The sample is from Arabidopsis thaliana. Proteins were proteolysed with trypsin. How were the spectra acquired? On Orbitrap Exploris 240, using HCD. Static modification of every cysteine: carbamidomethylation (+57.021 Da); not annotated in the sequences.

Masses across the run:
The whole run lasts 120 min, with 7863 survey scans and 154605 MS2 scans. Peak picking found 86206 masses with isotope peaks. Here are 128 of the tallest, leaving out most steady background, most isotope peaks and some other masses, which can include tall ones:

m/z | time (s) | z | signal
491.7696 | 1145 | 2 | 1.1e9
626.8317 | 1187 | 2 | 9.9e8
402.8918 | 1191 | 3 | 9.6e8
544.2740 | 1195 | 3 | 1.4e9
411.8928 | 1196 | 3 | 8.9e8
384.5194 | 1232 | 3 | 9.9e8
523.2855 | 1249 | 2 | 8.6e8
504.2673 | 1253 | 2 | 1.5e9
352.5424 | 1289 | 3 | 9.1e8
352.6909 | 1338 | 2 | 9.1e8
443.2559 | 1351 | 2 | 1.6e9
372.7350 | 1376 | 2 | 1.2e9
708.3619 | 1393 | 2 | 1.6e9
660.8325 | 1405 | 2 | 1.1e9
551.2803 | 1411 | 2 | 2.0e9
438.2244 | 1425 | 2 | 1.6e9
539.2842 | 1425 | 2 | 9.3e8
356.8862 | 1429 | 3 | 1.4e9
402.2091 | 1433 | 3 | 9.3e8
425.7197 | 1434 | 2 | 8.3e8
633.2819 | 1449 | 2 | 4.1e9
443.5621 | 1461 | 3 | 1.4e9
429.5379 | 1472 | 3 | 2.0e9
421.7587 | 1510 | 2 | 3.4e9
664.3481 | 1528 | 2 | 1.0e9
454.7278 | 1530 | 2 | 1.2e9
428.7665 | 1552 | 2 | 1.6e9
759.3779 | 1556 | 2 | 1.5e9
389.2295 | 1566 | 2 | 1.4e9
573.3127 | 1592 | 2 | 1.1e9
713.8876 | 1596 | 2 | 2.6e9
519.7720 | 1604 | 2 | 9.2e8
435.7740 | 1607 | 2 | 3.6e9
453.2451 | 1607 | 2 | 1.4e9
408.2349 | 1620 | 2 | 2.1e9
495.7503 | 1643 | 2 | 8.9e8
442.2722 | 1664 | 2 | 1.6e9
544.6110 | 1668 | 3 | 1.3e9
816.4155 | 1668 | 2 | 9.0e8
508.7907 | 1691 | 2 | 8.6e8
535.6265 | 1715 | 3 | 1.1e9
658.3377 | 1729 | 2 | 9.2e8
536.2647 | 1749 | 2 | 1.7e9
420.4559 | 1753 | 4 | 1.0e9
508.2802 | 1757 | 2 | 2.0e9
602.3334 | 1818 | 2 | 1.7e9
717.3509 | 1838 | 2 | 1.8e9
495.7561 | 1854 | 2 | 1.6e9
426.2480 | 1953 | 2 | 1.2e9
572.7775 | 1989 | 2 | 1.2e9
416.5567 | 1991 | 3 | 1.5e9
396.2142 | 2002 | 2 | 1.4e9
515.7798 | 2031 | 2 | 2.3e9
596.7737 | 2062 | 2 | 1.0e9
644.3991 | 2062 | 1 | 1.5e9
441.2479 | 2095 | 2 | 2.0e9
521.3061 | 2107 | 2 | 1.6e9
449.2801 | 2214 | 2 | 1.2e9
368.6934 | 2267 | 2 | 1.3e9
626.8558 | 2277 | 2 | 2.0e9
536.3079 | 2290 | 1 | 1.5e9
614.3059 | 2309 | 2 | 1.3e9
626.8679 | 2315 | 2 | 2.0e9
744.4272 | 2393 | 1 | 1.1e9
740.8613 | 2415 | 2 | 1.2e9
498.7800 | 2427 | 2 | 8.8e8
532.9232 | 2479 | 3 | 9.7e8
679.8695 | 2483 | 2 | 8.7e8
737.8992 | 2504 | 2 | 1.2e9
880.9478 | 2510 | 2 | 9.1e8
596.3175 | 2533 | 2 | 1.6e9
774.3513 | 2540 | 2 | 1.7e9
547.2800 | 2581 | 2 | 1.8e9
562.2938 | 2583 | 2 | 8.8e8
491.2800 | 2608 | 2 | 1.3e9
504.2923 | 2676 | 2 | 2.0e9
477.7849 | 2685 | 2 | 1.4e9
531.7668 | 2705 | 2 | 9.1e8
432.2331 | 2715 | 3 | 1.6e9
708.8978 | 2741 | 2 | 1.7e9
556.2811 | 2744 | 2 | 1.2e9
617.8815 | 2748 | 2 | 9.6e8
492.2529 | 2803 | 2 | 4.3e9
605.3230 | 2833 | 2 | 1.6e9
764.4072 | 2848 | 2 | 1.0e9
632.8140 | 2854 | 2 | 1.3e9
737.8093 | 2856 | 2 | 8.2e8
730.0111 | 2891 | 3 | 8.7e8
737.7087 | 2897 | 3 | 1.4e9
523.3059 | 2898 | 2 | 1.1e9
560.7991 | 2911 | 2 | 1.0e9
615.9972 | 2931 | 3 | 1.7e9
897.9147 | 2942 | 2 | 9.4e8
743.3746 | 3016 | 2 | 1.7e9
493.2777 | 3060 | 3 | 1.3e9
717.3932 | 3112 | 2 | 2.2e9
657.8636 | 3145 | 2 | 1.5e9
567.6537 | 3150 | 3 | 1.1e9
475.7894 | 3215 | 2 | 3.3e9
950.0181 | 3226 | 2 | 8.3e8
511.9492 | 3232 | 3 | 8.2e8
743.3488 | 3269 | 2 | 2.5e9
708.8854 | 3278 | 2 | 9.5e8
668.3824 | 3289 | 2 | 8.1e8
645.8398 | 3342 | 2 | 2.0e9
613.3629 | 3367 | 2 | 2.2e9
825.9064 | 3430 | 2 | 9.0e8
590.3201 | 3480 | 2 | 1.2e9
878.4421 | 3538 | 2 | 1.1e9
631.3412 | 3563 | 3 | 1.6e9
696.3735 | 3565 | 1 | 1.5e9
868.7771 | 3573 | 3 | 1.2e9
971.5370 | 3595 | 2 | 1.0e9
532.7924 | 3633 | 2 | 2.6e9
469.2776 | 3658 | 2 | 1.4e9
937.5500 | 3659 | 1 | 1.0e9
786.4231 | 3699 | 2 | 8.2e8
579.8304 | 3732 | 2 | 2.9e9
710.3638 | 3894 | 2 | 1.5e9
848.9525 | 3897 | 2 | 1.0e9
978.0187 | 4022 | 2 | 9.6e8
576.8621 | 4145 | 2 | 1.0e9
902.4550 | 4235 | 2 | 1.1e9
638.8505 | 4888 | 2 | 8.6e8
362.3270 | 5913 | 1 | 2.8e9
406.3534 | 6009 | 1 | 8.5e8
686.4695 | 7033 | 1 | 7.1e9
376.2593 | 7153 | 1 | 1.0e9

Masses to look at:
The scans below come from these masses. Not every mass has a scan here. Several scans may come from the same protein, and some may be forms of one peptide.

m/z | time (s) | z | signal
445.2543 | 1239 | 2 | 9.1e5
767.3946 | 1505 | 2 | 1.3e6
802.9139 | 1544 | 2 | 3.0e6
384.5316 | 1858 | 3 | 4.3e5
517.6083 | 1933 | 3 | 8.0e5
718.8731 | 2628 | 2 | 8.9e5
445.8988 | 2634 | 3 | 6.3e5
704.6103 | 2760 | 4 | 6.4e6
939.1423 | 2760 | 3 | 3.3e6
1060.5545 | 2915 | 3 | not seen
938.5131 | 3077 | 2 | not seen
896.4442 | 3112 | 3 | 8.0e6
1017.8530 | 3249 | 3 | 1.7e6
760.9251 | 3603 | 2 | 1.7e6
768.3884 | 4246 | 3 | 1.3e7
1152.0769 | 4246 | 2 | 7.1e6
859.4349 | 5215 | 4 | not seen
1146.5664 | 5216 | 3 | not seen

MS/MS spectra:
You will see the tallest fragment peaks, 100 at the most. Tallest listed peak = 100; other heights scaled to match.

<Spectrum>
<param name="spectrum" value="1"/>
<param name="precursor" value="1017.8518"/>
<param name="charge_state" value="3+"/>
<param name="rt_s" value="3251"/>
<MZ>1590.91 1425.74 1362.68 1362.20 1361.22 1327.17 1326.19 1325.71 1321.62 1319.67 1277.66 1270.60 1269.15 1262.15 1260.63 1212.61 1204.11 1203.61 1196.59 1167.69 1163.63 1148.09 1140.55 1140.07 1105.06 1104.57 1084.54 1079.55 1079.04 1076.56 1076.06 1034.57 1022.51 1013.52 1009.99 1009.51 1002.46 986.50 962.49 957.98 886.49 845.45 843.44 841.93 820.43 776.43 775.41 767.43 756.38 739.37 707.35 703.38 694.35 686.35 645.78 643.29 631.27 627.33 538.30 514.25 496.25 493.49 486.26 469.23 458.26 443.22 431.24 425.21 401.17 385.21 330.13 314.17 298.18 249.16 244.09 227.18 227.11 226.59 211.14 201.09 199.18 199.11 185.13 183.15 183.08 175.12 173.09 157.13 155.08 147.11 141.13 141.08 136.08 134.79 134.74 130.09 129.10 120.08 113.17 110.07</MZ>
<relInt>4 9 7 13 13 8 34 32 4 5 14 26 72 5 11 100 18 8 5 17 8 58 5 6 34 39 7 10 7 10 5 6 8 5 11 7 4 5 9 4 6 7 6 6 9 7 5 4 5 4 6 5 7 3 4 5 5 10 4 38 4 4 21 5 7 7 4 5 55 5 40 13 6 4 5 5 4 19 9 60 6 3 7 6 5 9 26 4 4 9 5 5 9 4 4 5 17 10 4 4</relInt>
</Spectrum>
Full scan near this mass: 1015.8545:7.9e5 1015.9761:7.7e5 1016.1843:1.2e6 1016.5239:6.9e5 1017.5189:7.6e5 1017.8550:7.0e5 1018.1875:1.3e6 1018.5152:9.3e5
Call: AEEALIESGLNYAIVRPGGMERPTDAYK at M+1
Certainty: 99%
Close rivals: n/a
Peak identities:
147.11  y1
496.25  y4
694.35  y6
1321.62  y12
739.37  y13++
845.45  y15++
962.49  y17++
1076.06  y19++
1104.57  y20++
1148.09  y21++
1212.61  y22++
1269.15  y23++
1361.22  y25++
1425.74  y26++
201.09  b2
330.13  b3
401.17  b4
514.25  b5
627.33  b6
756.38  b7
1013.52  b10
129.10  y1-H2O
130.09  y1-NH3
1203.61  y22-H2O++
1204.11  y22-NH3++
1260.63  y23-NH3++
183.08  b2-H2O
1327.17  b25-NH3++
1362.20  b26-H2O++
1362.68  b26-NH3++
173.09  a2
486.26  a5
155.08  internal-PG
157.13  internal-AL-CO
185.13  internal-AL
199.11  internal-PT
199.18  internal-LI-CO
227.18  internal-LI
314.17  internal-EAL
443.22  internal-EEAL
136.08  Imm-Y
1076.56  y19++ isotope

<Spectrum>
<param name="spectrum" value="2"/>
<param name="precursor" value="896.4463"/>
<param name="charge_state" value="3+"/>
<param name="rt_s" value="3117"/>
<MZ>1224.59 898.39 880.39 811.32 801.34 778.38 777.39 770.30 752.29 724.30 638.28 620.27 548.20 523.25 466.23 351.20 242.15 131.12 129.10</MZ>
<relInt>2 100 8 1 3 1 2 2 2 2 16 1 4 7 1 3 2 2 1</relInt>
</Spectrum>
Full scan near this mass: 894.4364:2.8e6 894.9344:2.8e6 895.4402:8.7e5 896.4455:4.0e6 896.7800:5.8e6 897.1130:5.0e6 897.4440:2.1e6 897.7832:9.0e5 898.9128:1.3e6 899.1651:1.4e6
Call: LQNTDEGTQPVEKLEIVECDLEK
Certainty: 60%
Close rivals: n/a
Peak identities:
242.15  b2
777.39  b14++
129.10  y1-H2O

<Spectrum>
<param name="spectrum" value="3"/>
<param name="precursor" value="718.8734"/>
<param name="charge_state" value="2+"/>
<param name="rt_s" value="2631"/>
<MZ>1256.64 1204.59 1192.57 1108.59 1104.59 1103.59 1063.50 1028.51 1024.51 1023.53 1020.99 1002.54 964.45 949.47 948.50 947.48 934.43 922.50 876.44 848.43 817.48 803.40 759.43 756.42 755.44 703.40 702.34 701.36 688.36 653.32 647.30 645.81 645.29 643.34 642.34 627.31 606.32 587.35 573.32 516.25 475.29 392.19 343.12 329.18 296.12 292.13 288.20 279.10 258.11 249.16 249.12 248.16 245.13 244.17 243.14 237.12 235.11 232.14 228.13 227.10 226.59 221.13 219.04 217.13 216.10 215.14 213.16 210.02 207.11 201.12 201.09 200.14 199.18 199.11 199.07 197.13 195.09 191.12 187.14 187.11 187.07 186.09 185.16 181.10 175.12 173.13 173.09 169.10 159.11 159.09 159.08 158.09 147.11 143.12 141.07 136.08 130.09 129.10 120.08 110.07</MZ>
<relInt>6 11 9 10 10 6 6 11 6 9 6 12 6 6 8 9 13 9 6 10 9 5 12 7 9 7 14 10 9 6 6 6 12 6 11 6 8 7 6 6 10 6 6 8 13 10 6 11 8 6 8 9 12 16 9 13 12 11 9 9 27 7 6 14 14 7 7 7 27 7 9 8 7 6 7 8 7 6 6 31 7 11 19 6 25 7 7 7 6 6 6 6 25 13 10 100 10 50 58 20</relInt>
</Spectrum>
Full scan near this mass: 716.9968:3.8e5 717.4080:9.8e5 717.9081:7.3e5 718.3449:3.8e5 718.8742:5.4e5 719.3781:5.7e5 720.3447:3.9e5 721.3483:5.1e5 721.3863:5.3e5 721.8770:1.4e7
Call: KAEEALIESGLNY
Certainty: 50%
Close rivals: n/a
Peak identities:
296.12  y2
200.14  b2
329.18  b3
642.34  b6
755.44  b7
1028.51  b10
279.10  y2-NH3
136.08  Imm-Y

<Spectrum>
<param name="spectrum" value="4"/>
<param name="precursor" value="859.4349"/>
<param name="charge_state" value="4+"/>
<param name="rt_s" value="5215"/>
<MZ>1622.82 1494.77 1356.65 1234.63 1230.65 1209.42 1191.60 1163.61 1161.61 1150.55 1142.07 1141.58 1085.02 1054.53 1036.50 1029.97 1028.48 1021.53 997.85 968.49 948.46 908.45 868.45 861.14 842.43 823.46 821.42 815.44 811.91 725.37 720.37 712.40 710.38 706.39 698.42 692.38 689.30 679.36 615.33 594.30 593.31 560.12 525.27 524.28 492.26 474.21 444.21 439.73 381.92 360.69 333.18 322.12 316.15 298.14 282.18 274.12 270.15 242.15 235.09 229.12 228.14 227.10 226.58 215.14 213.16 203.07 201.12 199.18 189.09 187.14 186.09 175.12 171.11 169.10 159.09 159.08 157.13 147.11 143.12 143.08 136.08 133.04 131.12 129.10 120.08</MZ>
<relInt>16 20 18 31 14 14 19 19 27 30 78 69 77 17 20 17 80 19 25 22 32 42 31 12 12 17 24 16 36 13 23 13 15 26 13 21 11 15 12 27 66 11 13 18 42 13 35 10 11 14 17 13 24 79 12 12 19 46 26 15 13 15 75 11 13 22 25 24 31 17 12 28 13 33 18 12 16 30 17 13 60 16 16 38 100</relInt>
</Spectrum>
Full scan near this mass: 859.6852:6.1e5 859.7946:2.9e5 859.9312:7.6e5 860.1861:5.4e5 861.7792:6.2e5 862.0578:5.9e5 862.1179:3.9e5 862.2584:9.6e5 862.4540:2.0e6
Call: DSIQPALGNASVIICCIGASEKEISDITGPYR
Certainty: 99%
Close rivals: n/a
Peak identities:
175.12  y1
492.26  y4
593.31  y5
706.39  y6
821.42  y7
908.45  y8
1021.53  y9
1622.82  y15
811.91  y15++
868.45  y16++
948.46  y17++
1028.48  y18++
1085.02  y19++
1141.58  y20++
1234.63  y22++
997.85  y28+++
203.07  b2
316.15  b3
444.21  b4
725.37  b7
1054.53  b11
298.14  b3-H2O
1036.50  b11-H2O
1356.65  b26-NH3++
143.12  internal-LG-CO
159.08  internal-AS
169.10  internal-PA
171.11  internal-LG
186.09  internal-NA
187.14  internal-IT-CO
201.12  internal-SI
213.16  internal-VI
215.14  internal-IT
229.12  internal-DI
242.15  internal-IQ
274.12  internal-IC
282.18  internal-PAL
524.28  internal-PALGNA
133.04  Imm-C(cam)
136.08  Imm-Y

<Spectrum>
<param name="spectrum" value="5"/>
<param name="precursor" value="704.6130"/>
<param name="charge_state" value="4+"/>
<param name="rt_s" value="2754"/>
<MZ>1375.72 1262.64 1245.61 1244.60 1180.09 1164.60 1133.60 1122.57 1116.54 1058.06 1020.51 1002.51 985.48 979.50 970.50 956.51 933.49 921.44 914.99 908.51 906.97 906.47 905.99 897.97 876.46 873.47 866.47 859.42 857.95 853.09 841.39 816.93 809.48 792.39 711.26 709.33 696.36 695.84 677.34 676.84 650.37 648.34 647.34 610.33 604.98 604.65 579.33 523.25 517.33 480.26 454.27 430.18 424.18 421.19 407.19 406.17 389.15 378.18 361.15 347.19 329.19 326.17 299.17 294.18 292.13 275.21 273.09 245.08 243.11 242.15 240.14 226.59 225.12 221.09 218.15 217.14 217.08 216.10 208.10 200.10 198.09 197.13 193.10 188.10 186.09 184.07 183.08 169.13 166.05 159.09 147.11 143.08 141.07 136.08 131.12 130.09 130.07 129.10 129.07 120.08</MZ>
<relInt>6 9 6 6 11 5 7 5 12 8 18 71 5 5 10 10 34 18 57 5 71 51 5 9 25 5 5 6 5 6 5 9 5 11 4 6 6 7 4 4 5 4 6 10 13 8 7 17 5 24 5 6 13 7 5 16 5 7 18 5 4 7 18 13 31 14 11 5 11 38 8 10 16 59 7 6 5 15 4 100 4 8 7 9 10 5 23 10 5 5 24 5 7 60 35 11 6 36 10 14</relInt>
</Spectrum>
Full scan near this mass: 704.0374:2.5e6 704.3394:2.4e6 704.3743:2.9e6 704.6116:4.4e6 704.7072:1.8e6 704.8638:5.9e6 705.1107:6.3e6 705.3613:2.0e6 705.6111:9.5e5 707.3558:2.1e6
Call: LQNTDEGTQPVEKLEIVECDLEKK
Certainty: 99%
Close rivals: n/a
Peak identities:
147.11  y1
275.21  y2
517.33  y4
792.39  y6
921.44  y7
1020.51  y8
1133.60  y9
1262.64  y10
1375.72  y11
816.93  y13++
866.47  y14++
914.99  y15++
610.33  y15+++
1058.06  y18++
1122.57  y19++
1180.09  y20++
242.15  b2
129.10  y1-H2O
130.09  y1-NH3
1002.51  y8-H2O
1245.61  y10-NH3
857.95  y14-NH3++
905.99  y15-H2O++
906.47  y15-NH3++
970.50  y16-NH3++
225.12  b2-NH3
326.17  internal-PVE
389.15  internal-VEC
454.27  internal-PVEK
906.97  y15-NH3++ isotope

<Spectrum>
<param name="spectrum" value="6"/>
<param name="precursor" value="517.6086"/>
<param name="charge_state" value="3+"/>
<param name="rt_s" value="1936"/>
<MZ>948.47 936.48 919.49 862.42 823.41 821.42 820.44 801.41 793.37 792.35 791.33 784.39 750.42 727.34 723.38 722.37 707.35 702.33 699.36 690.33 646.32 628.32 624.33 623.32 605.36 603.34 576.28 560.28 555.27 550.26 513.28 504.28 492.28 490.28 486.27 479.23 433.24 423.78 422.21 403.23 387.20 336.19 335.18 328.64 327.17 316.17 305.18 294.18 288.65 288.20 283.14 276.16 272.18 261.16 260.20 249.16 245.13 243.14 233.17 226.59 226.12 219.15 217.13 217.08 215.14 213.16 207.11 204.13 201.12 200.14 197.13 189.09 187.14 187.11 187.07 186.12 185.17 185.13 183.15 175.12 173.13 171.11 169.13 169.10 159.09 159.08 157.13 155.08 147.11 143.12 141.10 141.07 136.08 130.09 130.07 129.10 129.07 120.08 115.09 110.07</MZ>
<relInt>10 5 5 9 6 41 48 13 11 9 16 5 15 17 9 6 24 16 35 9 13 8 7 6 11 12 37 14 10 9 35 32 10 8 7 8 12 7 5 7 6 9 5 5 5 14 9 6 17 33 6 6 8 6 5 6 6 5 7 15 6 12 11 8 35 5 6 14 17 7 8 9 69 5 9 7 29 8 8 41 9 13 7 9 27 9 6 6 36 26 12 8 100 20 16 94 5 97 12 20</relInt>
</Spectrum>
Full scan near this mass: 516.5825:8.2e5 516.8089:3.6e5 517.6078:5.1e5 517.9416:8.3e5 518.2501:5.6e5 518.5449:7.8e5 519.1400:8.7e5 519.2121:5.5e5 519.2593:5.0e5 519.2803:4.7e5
Call: SKEEDLVFVAGATGK
Certainty: 99%
Close rivals: n/a
Peak identities:
147.11  y1
204.13  y2
305.18  y3
433.24  y5
504.28  y6
603.34  y7
750.42  y8
702.33  b6
801.41  b7
948.47  b8
129.10  y1-H2O
130.09  y1-NH3
186.12  y2-H2O
187.11  y2-NH3
486.27  y6-H2O
723.38  y14-H2O++
327.17  b3-H2O
120.08  Imm-F

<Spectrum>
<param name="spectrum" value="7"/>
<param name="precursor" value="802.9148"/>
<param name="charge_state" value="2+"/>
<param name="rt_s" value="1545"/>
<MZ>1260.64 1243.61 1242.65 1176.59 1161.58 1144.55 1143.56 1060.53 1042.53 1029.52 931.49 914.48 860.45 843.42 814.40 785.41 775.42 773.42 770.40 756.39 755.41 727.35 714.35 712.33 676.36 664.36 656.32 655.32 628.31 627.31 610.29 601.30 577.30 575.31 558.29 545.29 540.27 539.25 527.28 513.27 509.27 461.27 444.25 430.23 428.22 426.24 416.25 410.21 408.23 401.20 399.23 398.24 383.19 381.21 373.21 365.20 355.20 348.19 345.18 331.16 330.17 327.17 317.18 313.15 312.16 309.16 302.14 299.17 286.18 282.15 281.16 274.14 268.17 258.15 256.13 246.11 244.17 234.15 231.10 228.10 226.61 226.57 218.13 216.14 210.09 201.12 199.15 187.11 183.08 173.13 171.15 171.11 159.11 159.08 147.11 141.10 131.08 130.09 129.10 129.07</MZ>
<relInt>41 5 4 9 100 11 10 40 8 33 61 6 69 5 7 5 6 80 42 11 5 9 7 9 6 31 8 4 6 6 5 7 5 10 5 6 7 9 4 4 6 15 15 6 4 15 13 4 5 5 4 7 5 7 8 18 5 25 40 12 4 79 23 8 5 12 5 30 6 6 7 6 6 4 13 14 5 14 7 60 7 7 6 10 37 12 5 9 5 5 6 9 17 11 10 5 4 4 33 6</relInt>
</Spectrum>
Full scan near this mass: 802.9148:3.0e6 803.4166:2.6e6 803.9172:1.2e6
Call: ASSVVTEASPTNLNSK
Certainty: 99%
Close rivals: n/a
Peak identities:
147.11  y1
234.15  y2
348.19  y3
461.27  y4
575.31  y5
676.36  y6
773.42  y7
860.45  y8
931.49  y9
1060.53  y10
1161.58  y11
1260.64  y12
159.08  b2
246.11  b3
345.18  b4
444.25  b5
545.29  b6
1144.55  b12
129.10  y1-H2O
130.09  y1-NH3
216.14  y2-H2O
331.16  y3-NH3
558.29  y5-NH3
755.41  y7-H2O
756.39  y7-NH3
843.42  y8-NH3
1042.53  y10-H2O
1143.56  y11-H2O
1243.61  y12-NH3
228.10  b3-H2O
327.17  b4-H2O
426.24  b5-H2O
527.28  b6-H2O
656.32  b7-H2O
814.40  b9-H2O
131.08  a2
317.18  a4
416.25  a5
159.11  internal-SV-CO
171.15  internal-VV-CO
173.13  internal-VT-CO
187.11  internal-SV
199.15  internal-VV
201.12  internal-VT
231.10  internal-TE
256.13  internal-ASP
268.17  internal-SVV-H2O
274.14  internal-SSV
286.18  internal-SVV
302.14  internal-TEA
312.16  internal-VTE-H2O
313.15  internal-PTN
330.17  internal-VTE
373.21  internal-SSVV
401.20  internal-VTEA
627.31  internal-PTNLNS

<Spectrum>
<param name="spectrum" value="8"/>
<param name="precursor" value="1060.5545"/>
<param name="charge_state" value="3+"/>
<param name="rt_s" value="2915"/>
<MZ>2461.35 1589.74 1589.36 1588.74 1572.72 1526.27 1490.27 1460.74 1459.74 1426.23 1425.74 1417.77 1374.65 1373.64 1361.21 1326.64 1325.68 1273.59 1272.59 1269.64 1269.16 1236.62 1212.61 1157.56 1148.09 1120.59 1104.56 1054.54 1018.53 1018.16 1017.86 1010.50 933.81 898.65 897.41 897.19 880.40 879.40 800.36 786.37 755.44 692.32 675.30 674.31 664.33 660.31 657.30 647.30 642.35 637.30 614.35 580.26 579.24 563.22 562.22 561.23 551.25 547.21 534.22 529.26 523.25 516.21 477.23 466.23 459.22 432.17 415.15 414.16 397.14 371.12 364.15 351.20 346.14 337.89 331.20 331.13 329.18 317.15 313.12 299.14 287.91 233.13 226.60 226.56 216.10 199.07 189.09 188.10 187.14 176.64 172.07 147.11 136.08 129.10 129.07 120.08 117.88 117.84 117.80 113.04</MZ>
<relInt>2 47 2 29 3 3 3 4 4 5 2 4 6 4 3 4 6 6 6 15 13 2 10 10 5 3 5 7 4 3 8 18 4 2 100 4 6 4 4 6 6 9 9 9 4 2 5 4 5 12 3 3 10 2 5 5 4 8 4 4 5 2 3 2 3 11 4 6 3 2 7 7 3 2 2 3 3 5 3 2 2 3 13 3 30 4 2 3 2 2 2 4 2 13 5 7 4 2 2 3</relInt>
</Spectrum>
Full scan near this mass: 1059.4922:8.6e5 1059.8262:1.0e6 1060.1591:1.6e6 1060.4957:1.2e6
Call: KAEEALIESGLNYAIVRPGGMERPTDAYK at M+1
Certainty: 90%
Close rivals: n/a
Peak identities:
147.11  y1
1104.56  y20++
1148.09  y21++
1212.61  y22++
1269.16  y23++
1325.68  y24++
1361.21  y25++
1425.74  y26++
1490.27  y27++
329.18  b3
529.26  b5
642.35  b6
755.44  b7
129.10  y1-H2O
580.26  y5-NH3
1459.74  y13-H2O
1010.50  b10-H2O
1426.23  b27-H2O++
614.35  a6
1054.54  precursor-NH3+++
136.08  Imm-Y
1460.74  y13-H2O isotope

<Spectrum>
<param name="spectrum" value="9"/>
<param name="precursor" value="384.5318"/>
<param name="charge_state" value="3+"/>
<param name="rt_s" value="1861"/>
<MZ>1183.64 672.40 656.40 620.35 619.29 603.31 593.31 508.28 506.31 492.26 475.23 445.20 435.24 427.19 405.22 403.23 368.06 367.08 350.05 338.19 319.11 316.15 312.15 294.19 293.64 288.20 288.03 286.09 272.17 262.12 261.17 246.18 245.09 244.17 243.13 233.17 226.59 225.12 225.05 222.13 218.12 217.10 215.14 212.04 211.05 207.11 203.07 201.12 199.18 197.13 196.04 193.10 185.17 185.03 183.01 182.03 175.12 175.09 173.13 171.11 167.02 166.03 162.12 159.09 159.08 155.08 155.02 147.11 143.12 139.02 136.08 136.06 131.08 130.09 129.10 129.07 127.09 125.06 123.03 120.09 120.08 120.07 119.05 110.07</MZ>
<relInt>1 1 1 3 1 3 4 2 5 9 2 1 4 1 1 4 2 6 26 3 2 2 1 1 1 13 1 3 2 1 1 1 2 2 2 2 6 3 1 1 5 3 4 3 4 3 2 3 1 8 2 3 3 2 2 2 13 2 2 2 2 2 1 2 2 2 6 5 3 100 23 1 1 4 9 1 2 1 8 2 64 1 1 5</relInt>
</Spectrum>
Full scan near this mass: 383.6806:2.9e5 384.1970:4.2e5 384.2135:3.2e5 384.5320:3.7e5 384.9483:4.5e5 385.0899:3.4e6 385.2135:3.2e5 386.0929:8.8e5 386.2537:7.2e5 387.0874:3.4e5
Call: EISDITGPYR at M+1
Certainty: 95%
Close rivals: n/a
Peak identities:
175.12  y1
338.19  y2
435.24  y3
218.12  y3++
492.26  y4
593.31  y5
243.13  b2
445.20  b4
475.23  y4-NH3
225.12  b2-H2O
312.15  b3-H2O
427.19  b4-H2O
215.14  a2
136.08  Imm-Y

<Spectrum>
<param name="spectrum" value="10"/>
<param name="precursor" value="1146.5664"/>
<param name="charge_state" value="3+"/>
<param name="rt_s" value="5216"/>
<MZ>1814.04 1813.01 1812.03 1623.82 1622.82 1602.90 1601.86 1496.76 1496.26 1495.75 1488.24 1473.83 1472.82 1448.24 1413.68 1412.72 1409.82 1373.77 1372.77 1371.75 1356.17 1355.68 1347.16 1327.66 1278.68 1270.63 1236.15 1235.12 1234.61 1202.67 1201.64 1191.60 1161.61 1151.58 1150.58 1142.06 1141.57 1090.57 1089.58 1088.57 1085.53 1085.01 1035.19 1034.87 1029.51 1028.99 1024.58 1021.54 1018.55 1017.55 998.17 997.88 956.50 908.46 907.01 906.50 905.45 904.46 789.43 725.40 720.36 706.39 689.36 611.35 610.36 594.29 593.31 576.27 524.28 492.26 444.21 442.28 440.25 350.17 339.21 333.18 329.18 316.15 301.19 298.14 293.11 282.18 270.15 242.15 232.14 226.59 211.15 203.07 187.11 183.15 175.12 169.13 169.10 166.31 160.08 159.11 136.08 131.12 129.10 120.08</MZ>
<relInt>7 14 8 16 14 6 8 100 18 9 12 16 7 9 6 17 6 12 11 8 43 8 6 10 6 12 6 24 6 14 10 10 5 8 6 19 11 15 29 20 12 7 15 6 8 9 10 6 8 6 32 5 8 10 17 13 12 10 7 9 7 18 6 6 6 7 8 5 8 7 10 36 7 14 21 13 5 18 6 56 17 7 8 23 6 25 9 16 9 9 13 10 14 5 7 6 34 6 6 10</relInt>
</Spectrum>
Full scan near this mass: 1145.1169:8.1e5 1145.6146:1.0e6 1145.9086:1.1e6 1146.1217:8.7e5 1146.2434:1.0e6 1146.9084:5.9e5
Call: DSIQPALGN(deam)ASVIICCIGASEKEISDITGPYR at M+2
Certainty: 90%
Close rivals: n/a
Peak identities:
175.12  y1
492.26  y4
593.31  y5
706.39  y6
908.46  y8
1021.54  y9
1150.58  y10
1278.68  y11
1622.82  y15
1085.01  y19++
1141.57  y20++
1234.61  y22++
1327.66  y24++
1356.17  y25++
1412.72  y26++
1448.24  y27++
1496.76  y28++
203.07  b2
316.15  b3
444.21  b4
725.40  b7
576.27  y5-NH3
689.36  y6-NH3
1347.16  y25-H2O++
1488.24  y28-NH3++
298.14  b3-H2O
594.29  b6-H2O
1413.68  b27-NH3++
242.15  internal-ALG
282.18  internal-PAL
329.18  internal-SIQ
339.21  internal-IQP
136.08  Imm-Y
1151.58  y10 isotope
1235.12  y22++ isotope
1623.82  y15 isotope

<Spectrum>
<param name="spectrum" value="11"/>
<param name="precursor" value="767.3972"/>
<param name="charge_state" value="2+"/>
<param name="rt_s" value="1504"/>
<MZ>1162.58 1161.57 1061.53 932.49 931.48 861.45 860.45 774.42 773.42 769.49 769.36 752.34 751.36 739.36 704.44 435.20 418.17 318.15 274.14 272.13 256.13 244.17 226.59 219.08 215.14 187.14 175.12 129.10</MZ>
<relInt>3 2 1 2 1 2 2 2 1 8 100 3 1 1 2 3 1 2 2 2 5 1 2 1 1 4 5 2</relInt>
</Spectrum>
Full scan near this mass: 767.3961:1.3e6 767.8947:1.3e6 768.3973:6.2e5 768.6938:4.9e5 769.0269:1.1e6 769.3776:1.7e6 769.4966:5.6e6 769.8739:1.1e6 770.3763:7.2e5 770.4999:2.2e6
Relative to scan 7, the neutral mass is about 71.04 Da lighter. Recurring here: that scan's y7, y8, y9 and y11. Shifted by that mass: scan 7's b4 to 274.14 (b3 here).
Call: SSVVTEASPTNLNSK
Certainty: 90%
Close rivals: n/a
Peak identities:
773.42  y7
860.45  y8
931.48  y9
1161.57  y11
274.14  b3
129.10  y1-H2O
256.13  b3-H2O

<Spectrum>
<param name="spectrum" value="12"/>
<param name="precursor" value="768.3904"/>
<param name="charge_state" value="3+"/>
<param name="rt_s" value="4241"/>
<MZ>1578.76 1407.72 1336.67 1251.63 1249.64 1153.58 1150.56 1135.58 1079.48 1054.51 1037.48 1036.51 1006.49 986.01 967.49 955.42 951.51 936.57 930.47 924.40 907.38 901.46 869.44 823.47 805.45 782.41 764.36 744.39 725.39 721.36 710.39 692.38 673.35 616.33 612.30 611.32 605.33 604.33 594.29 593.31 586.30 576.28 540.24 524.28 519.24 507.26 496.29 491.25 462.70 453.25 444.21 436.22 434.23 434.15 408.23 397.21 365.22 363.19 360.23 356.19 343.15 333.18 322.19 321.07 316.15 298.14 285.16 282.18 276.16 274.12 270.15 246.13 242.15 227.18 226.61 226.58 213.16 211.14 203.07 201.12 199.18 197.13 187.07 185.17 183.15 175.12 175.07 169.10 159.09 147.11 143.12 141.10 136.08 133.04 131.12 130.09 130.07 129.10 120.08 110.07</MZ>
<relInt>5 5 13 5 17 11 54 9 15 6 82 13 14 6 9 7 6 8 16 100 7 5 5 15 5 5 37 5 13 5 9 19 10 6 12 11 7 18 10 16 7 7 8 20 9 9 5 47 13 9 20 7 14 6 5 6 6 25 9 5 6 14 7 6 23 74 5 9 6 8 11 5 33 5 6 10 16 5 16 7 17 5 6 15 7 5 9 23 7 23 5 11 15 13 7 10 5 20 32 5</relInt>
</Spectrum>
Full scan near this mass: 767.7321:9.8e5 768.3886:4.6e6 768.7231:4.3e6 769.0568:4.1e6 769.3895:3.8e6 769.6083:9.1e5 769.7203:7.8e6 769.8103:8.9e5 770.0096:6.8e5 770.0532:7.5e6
Relative to scan 4, this peptide measures about 1131.56 Da lighter. The peaks in common include that scan's b2, b3, b4, b7 and b11. Shifted by that mass, divided by the ion's charge: scan 4's y15 to 491.25 (y5 here), y15++ to 246.13 (y5++ here), y18++ to 462.70 (y8++ here), y19++ to 519.24 (y9++ here).
Call: DSIQPALGNASVIICCIGASEK
Certainty: 99%
Close rivals: n/a
Peak identities:
147.11  y1
276.16  y2
363.19  y3
434.23  y4
491.25  y5
246.13  y5++
604.33  y6
764.36  y7
924.40  y8
462.70  y8++
1037.48  y9
519.24  y9++
1150.56  y10
1249.64  y11
1336.67  y12
1407.72  y13
1578.76  y15
930.47  y18++
203.07  b2
316.15  b3
444.21  b4
612.30  b6
725.39  b7
782.41  b8
967.49  b10
1054.51  b11
1153.58  b12
129.10  y1-H2O
130.09  y1-NH3
130.07  y2-NH3++
907.38  y8-NH3
986.01  y19-NH3++
298.14  b3-H2O
594.29  b6-H2O
1036.51  b11-H2O
1135.58  b12-H2O
175.07  a2
141.10  internal-PA-CO
169.10  internal-PA
185.17  internal-VI-CO
199.18  internal-II-CO
201.12  internal-SI
213.16  internal-VI
227.18  internal-II
242.15  internal-IQ
274.12  internal-IC
282.18  internal-PAL
285.16  internal-LGN
321.07  internal-CC
356.19  internal-ALGN
434.15  internal-ICC
453.25  internal-PALGN
524.28  internal-PALGNA
133.04  Imm-C(cam)

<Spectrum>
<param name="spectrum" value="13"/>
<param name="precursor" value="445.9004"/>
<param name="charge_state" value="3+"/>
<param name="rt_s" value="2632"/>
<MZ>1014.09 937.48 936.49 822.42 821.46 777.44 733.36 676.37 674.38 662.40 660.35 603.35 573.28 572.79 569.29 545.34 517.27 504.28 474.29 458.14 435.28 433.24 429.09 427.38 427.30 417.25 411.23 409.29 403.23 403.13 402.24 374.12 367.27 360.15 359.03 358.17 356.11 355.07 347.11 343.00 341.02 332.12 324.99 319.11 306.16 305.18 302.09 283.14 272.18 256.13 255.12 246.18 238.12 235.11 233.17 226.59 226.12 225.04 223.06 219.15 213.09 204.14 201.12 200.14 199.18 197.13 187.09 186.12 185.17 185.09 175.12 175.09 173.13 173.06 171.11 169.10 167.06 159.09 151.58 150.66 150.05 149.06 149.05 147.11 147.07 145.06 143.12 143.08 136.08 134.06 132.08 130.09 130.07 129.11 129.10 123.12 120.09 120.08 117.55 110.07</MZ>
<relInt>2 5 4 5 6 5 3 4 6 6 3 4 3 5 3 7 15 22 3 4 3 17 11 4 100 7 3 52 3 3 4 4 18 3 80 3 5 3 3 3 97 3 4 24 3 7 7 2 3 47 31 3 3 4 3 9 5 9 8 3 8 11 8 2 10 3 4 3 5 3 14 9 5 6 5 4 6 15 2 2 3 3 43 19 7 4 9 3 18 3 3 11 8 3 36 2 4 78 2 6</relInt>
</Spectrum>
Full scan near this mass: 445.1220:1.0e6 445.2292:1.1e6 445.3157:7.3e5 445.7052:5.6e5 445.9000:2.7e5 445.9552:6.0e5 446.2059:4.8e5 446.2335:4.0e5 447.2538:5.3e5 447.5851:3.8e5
Against scan 6, this peptide measures about 215.12 Da lighter. The peaks in common include scan 6's y1, y2, y3, y5, y6 and y7.
Call: EEDLVFVAGATGK
Certainty: 99%
Close rivals: n/a
Peak identities:
147.11  y1
204.14  y2
305.18  y3
433.24  y5
504.28  y6
603.35  y7
374.12  b3
129.10  y1-H2O
130.09  y1-NH3
186.12  y2-H2O
356.11  b3-H2O
120.08  Imm-F

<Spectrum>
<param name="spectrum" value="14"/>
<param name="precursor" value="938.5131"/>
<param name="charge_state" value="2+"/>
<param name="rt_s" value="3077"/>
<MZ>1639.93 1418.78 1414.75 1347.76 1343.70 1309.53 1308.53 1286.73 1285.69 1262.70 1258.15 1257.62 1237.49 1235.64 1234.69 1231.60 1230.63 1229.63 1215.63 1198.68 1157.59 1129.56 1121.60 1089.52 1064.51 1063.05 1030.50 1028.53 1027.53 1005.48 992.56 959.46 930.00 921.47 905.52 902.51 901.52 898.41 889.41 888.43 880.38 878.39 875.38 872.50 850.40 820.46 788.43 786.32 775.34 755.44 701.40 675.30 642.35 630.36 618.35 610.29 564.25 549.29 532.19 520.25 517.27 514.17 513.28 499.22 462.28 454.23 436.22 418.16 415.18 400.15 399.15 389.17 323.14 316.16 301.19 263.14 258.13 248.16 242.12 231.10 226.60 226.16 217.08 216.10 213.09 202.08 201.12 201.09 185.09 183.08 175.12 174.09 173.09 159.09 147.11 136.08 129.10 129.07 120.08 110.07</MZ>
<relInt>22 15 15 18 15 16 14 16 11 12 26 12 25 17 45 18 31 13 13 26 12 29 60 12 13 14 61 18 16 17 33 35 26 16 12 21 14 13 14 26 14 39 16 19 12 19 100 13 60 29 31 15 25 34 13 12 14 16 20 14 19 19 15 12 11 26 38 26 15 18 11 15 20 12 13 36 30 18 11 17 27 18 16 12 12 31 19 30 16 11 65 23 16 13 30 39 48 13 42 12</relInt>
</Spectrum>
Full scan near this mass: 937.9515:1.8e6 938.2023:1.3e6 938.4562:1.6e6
Call: KAEEALIESGLNYAIVR
Certainty: 99%
Close rivals: n/a
Peak identities:
175.12  y1
905.52  y8
992.56  y9
1121.60  y10
1234.69  y11
1347.76  y12
642.35  b6
755.44  b7
1028.53  b10
701.40  y13-NH3++
301.19  a3
930.00  precursor-NH3++
136.08  Imm-Y

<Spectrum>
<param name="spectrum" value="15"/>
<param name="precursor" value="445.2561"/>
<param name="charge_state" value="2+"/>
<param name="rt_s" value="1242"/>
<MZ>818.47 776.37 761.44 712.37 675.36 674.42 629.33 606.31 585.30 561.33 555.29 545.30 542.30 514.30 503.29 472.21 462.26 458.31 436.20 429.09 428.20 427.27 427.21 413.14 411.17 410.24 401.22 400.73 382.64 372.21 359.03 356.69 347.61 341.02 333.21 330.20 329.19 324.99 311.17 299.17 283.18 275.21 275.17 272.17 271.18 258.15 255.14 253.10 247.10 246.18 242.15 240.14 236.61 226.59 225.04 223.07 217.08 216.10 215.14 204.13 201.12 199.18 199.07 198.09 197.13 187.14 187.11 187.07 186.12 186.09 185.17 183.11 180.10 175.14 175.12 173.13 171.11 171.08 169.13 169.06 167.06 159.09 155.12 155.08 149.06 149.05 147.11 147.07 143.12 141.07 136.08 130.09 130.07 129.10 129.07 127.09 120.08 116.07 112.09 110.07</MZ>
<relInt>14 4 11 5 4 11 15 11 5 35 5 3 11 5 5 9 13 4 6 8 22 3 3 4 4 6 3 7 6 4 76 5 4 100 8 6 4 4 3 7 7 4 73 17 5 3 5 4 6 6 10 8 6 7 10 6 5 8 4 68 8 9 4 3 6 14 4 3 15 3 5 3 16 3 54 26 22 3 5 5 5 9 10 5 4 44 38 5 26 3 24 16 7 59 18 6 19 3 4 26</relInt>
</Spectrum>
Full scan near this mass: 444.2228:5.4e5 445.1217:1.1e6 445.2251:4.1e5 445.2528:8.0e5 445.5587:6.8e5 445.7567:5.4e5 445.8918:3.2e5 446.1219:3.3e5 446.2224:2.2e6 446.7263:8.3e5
Call: AGSLVQ(deam)SVK
Certainty: 99%
Close rivals: n/a
Peak identities:
147.11  y1
246.18  y2
333.21  y3
462.26  y4
561.33  y5
674.42  y6
761.44  y7
818.47  y8
129.07  b2
216.10  b3
129.10  y1-H2O
130.09  y1-NH3
329.19  y6-NH3++
400.73  y8-H2O++
401.22  y8-NH3++
198.09  b3-H2O
311.17  b4-H2O
410.24  b5-H2O

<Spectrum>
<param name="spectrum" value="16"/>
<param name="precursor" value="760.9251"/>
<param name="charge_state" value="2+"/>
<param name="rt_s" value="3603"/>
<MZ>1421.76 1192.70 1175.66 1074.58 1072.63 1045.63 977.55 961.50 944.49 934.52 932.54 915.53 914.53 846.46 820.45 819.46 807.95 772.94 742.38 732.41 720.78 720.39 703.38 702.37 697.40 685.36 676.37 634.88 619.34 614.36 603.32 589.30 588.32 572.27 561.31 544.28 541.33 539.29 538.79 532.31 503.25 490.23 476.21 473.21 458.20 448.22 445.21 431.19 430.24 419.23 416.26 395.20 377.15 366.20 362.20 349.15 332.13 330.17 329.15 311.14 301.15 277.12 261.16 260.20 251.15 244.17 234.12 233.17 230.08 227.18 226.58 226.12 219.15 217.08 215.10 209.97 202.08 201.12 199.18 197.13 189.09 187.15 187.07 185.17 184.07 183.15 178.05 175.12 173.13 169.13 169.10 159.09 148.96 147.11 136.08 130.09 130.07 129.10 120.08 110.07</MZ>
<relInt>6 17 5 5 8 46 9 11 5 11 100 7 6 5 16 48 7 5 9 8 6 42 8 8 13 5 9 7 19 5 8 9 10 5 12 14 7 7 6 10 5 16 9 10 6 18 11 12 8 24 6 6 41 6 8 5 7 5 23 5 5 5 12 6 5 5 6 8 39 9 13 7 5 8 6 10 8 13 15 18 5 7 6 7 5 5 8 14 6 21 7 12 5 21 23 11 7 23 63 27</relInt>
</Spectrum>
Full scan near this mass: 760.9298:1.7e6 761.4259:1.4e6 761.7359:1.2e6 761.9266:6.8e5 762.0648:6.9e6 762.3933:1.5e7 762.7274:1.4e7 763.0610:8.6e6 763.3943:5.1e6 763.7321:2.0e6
Call: VN(deam)NFILVTSLGTNK
Certainty: 98%
Close rivals: n/a
Peak identities:
147.11  y1
261.16  y2
362.20  y3
419.23  y4
532.31  y5
619.34  y6
720.39  y7
819.46  y8
932.54  y9
1045.63  y10
1192.70  y11
1421.76  y13
215.10  b2
329.15  b3
476.21  b4
589.30  b5
129.10  y1-H2O
130.09  y1-NH3
914.53  y9-H2O
1175.66  y11-NH3
311.14  b3-H2O
572.27  b5-NH3
685.36  b6-NH3
301.15  a3
173.13  internal-VT-CO
189.09  internal-TS
199.18  internal-IL-CO
201.12  internal-VT
202.08  internal-N(deam)N-CO
227.18  internal-IL
230.08  internal-N(deam)N
377.15  internal-N(deam)NF
490.23  internal-N(deam)NFI
120.08  Imm-F

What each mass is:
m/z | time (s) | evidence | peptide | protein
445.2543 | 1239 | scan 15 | AGSLVQ(deam)SVK | TIC62
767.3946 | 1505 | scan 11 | SSVVTEASPTNLNSK | TIC62
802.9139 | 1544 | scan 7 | ASSVVTEASPTNLNSK | TIC62
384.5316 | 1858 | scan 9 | EISDITGPYR at M+1 | TIC62
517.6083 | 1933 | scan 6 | SKEEDLVFVAGATGK | TIC62
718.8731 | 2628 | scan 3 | KAEEALIESGLNY (uncertain) | TIC62, if the peptide is right
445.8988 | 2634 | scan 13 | EEDLVFVAGATGK | TIC62
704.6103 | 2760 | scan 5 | LQNTDEGTQPVEKLEIVECDLEKK | TIC62
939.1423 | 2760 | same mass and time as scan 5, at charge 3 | LQNTDEGTQPVEKLEIVECDLEKK | TIC62
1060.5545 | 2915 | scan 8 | KAEEALIESGLNYAIVRPGGMERPTDAYK at M+1 | TIC62
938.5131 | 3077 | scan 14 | KAEEALIESGLNYAIVR | TIC62
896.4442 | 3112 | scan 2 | LQNTDEGTQPVEKLEIVECDLEK (uncertain) | TIC62, if the peptide is right
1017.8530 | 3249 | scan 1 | AEEALIESGLNYAIVRPGGMERPTDAYK at M+1 | TIC62
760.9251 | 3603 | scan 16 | VN(deam)NFILVTSLGTNK | TIC62
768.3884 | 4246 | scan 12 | DSIQPALGNASVIICCIGASEK | TIC62
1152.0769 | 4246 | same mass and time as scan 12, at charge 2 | DSIQPALGNASVIICCIGASEK | TIC62
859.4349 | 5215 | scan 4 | DSIQPALGNASVIICCIGASEKEISDITGPYR | TIC62
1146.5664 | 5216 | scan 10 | DSIQPALGN(deam)ASVIICCIGASEKEISDITGPYR at M+2 | TIC62

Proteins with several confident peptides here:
- Scans 1, 4, 5, 6, 7, 8, 9, 10, 11, 12, 13, 14, 15 and 16: 13 peptides of Protein TIC 62, chloroplastic (TIC62, Q8H0U5). These scans cover residues 64-92, 118-126, 130-185, 203-216 and 236-264 of its 641 residues. Scans 2 and 3 may belong here too.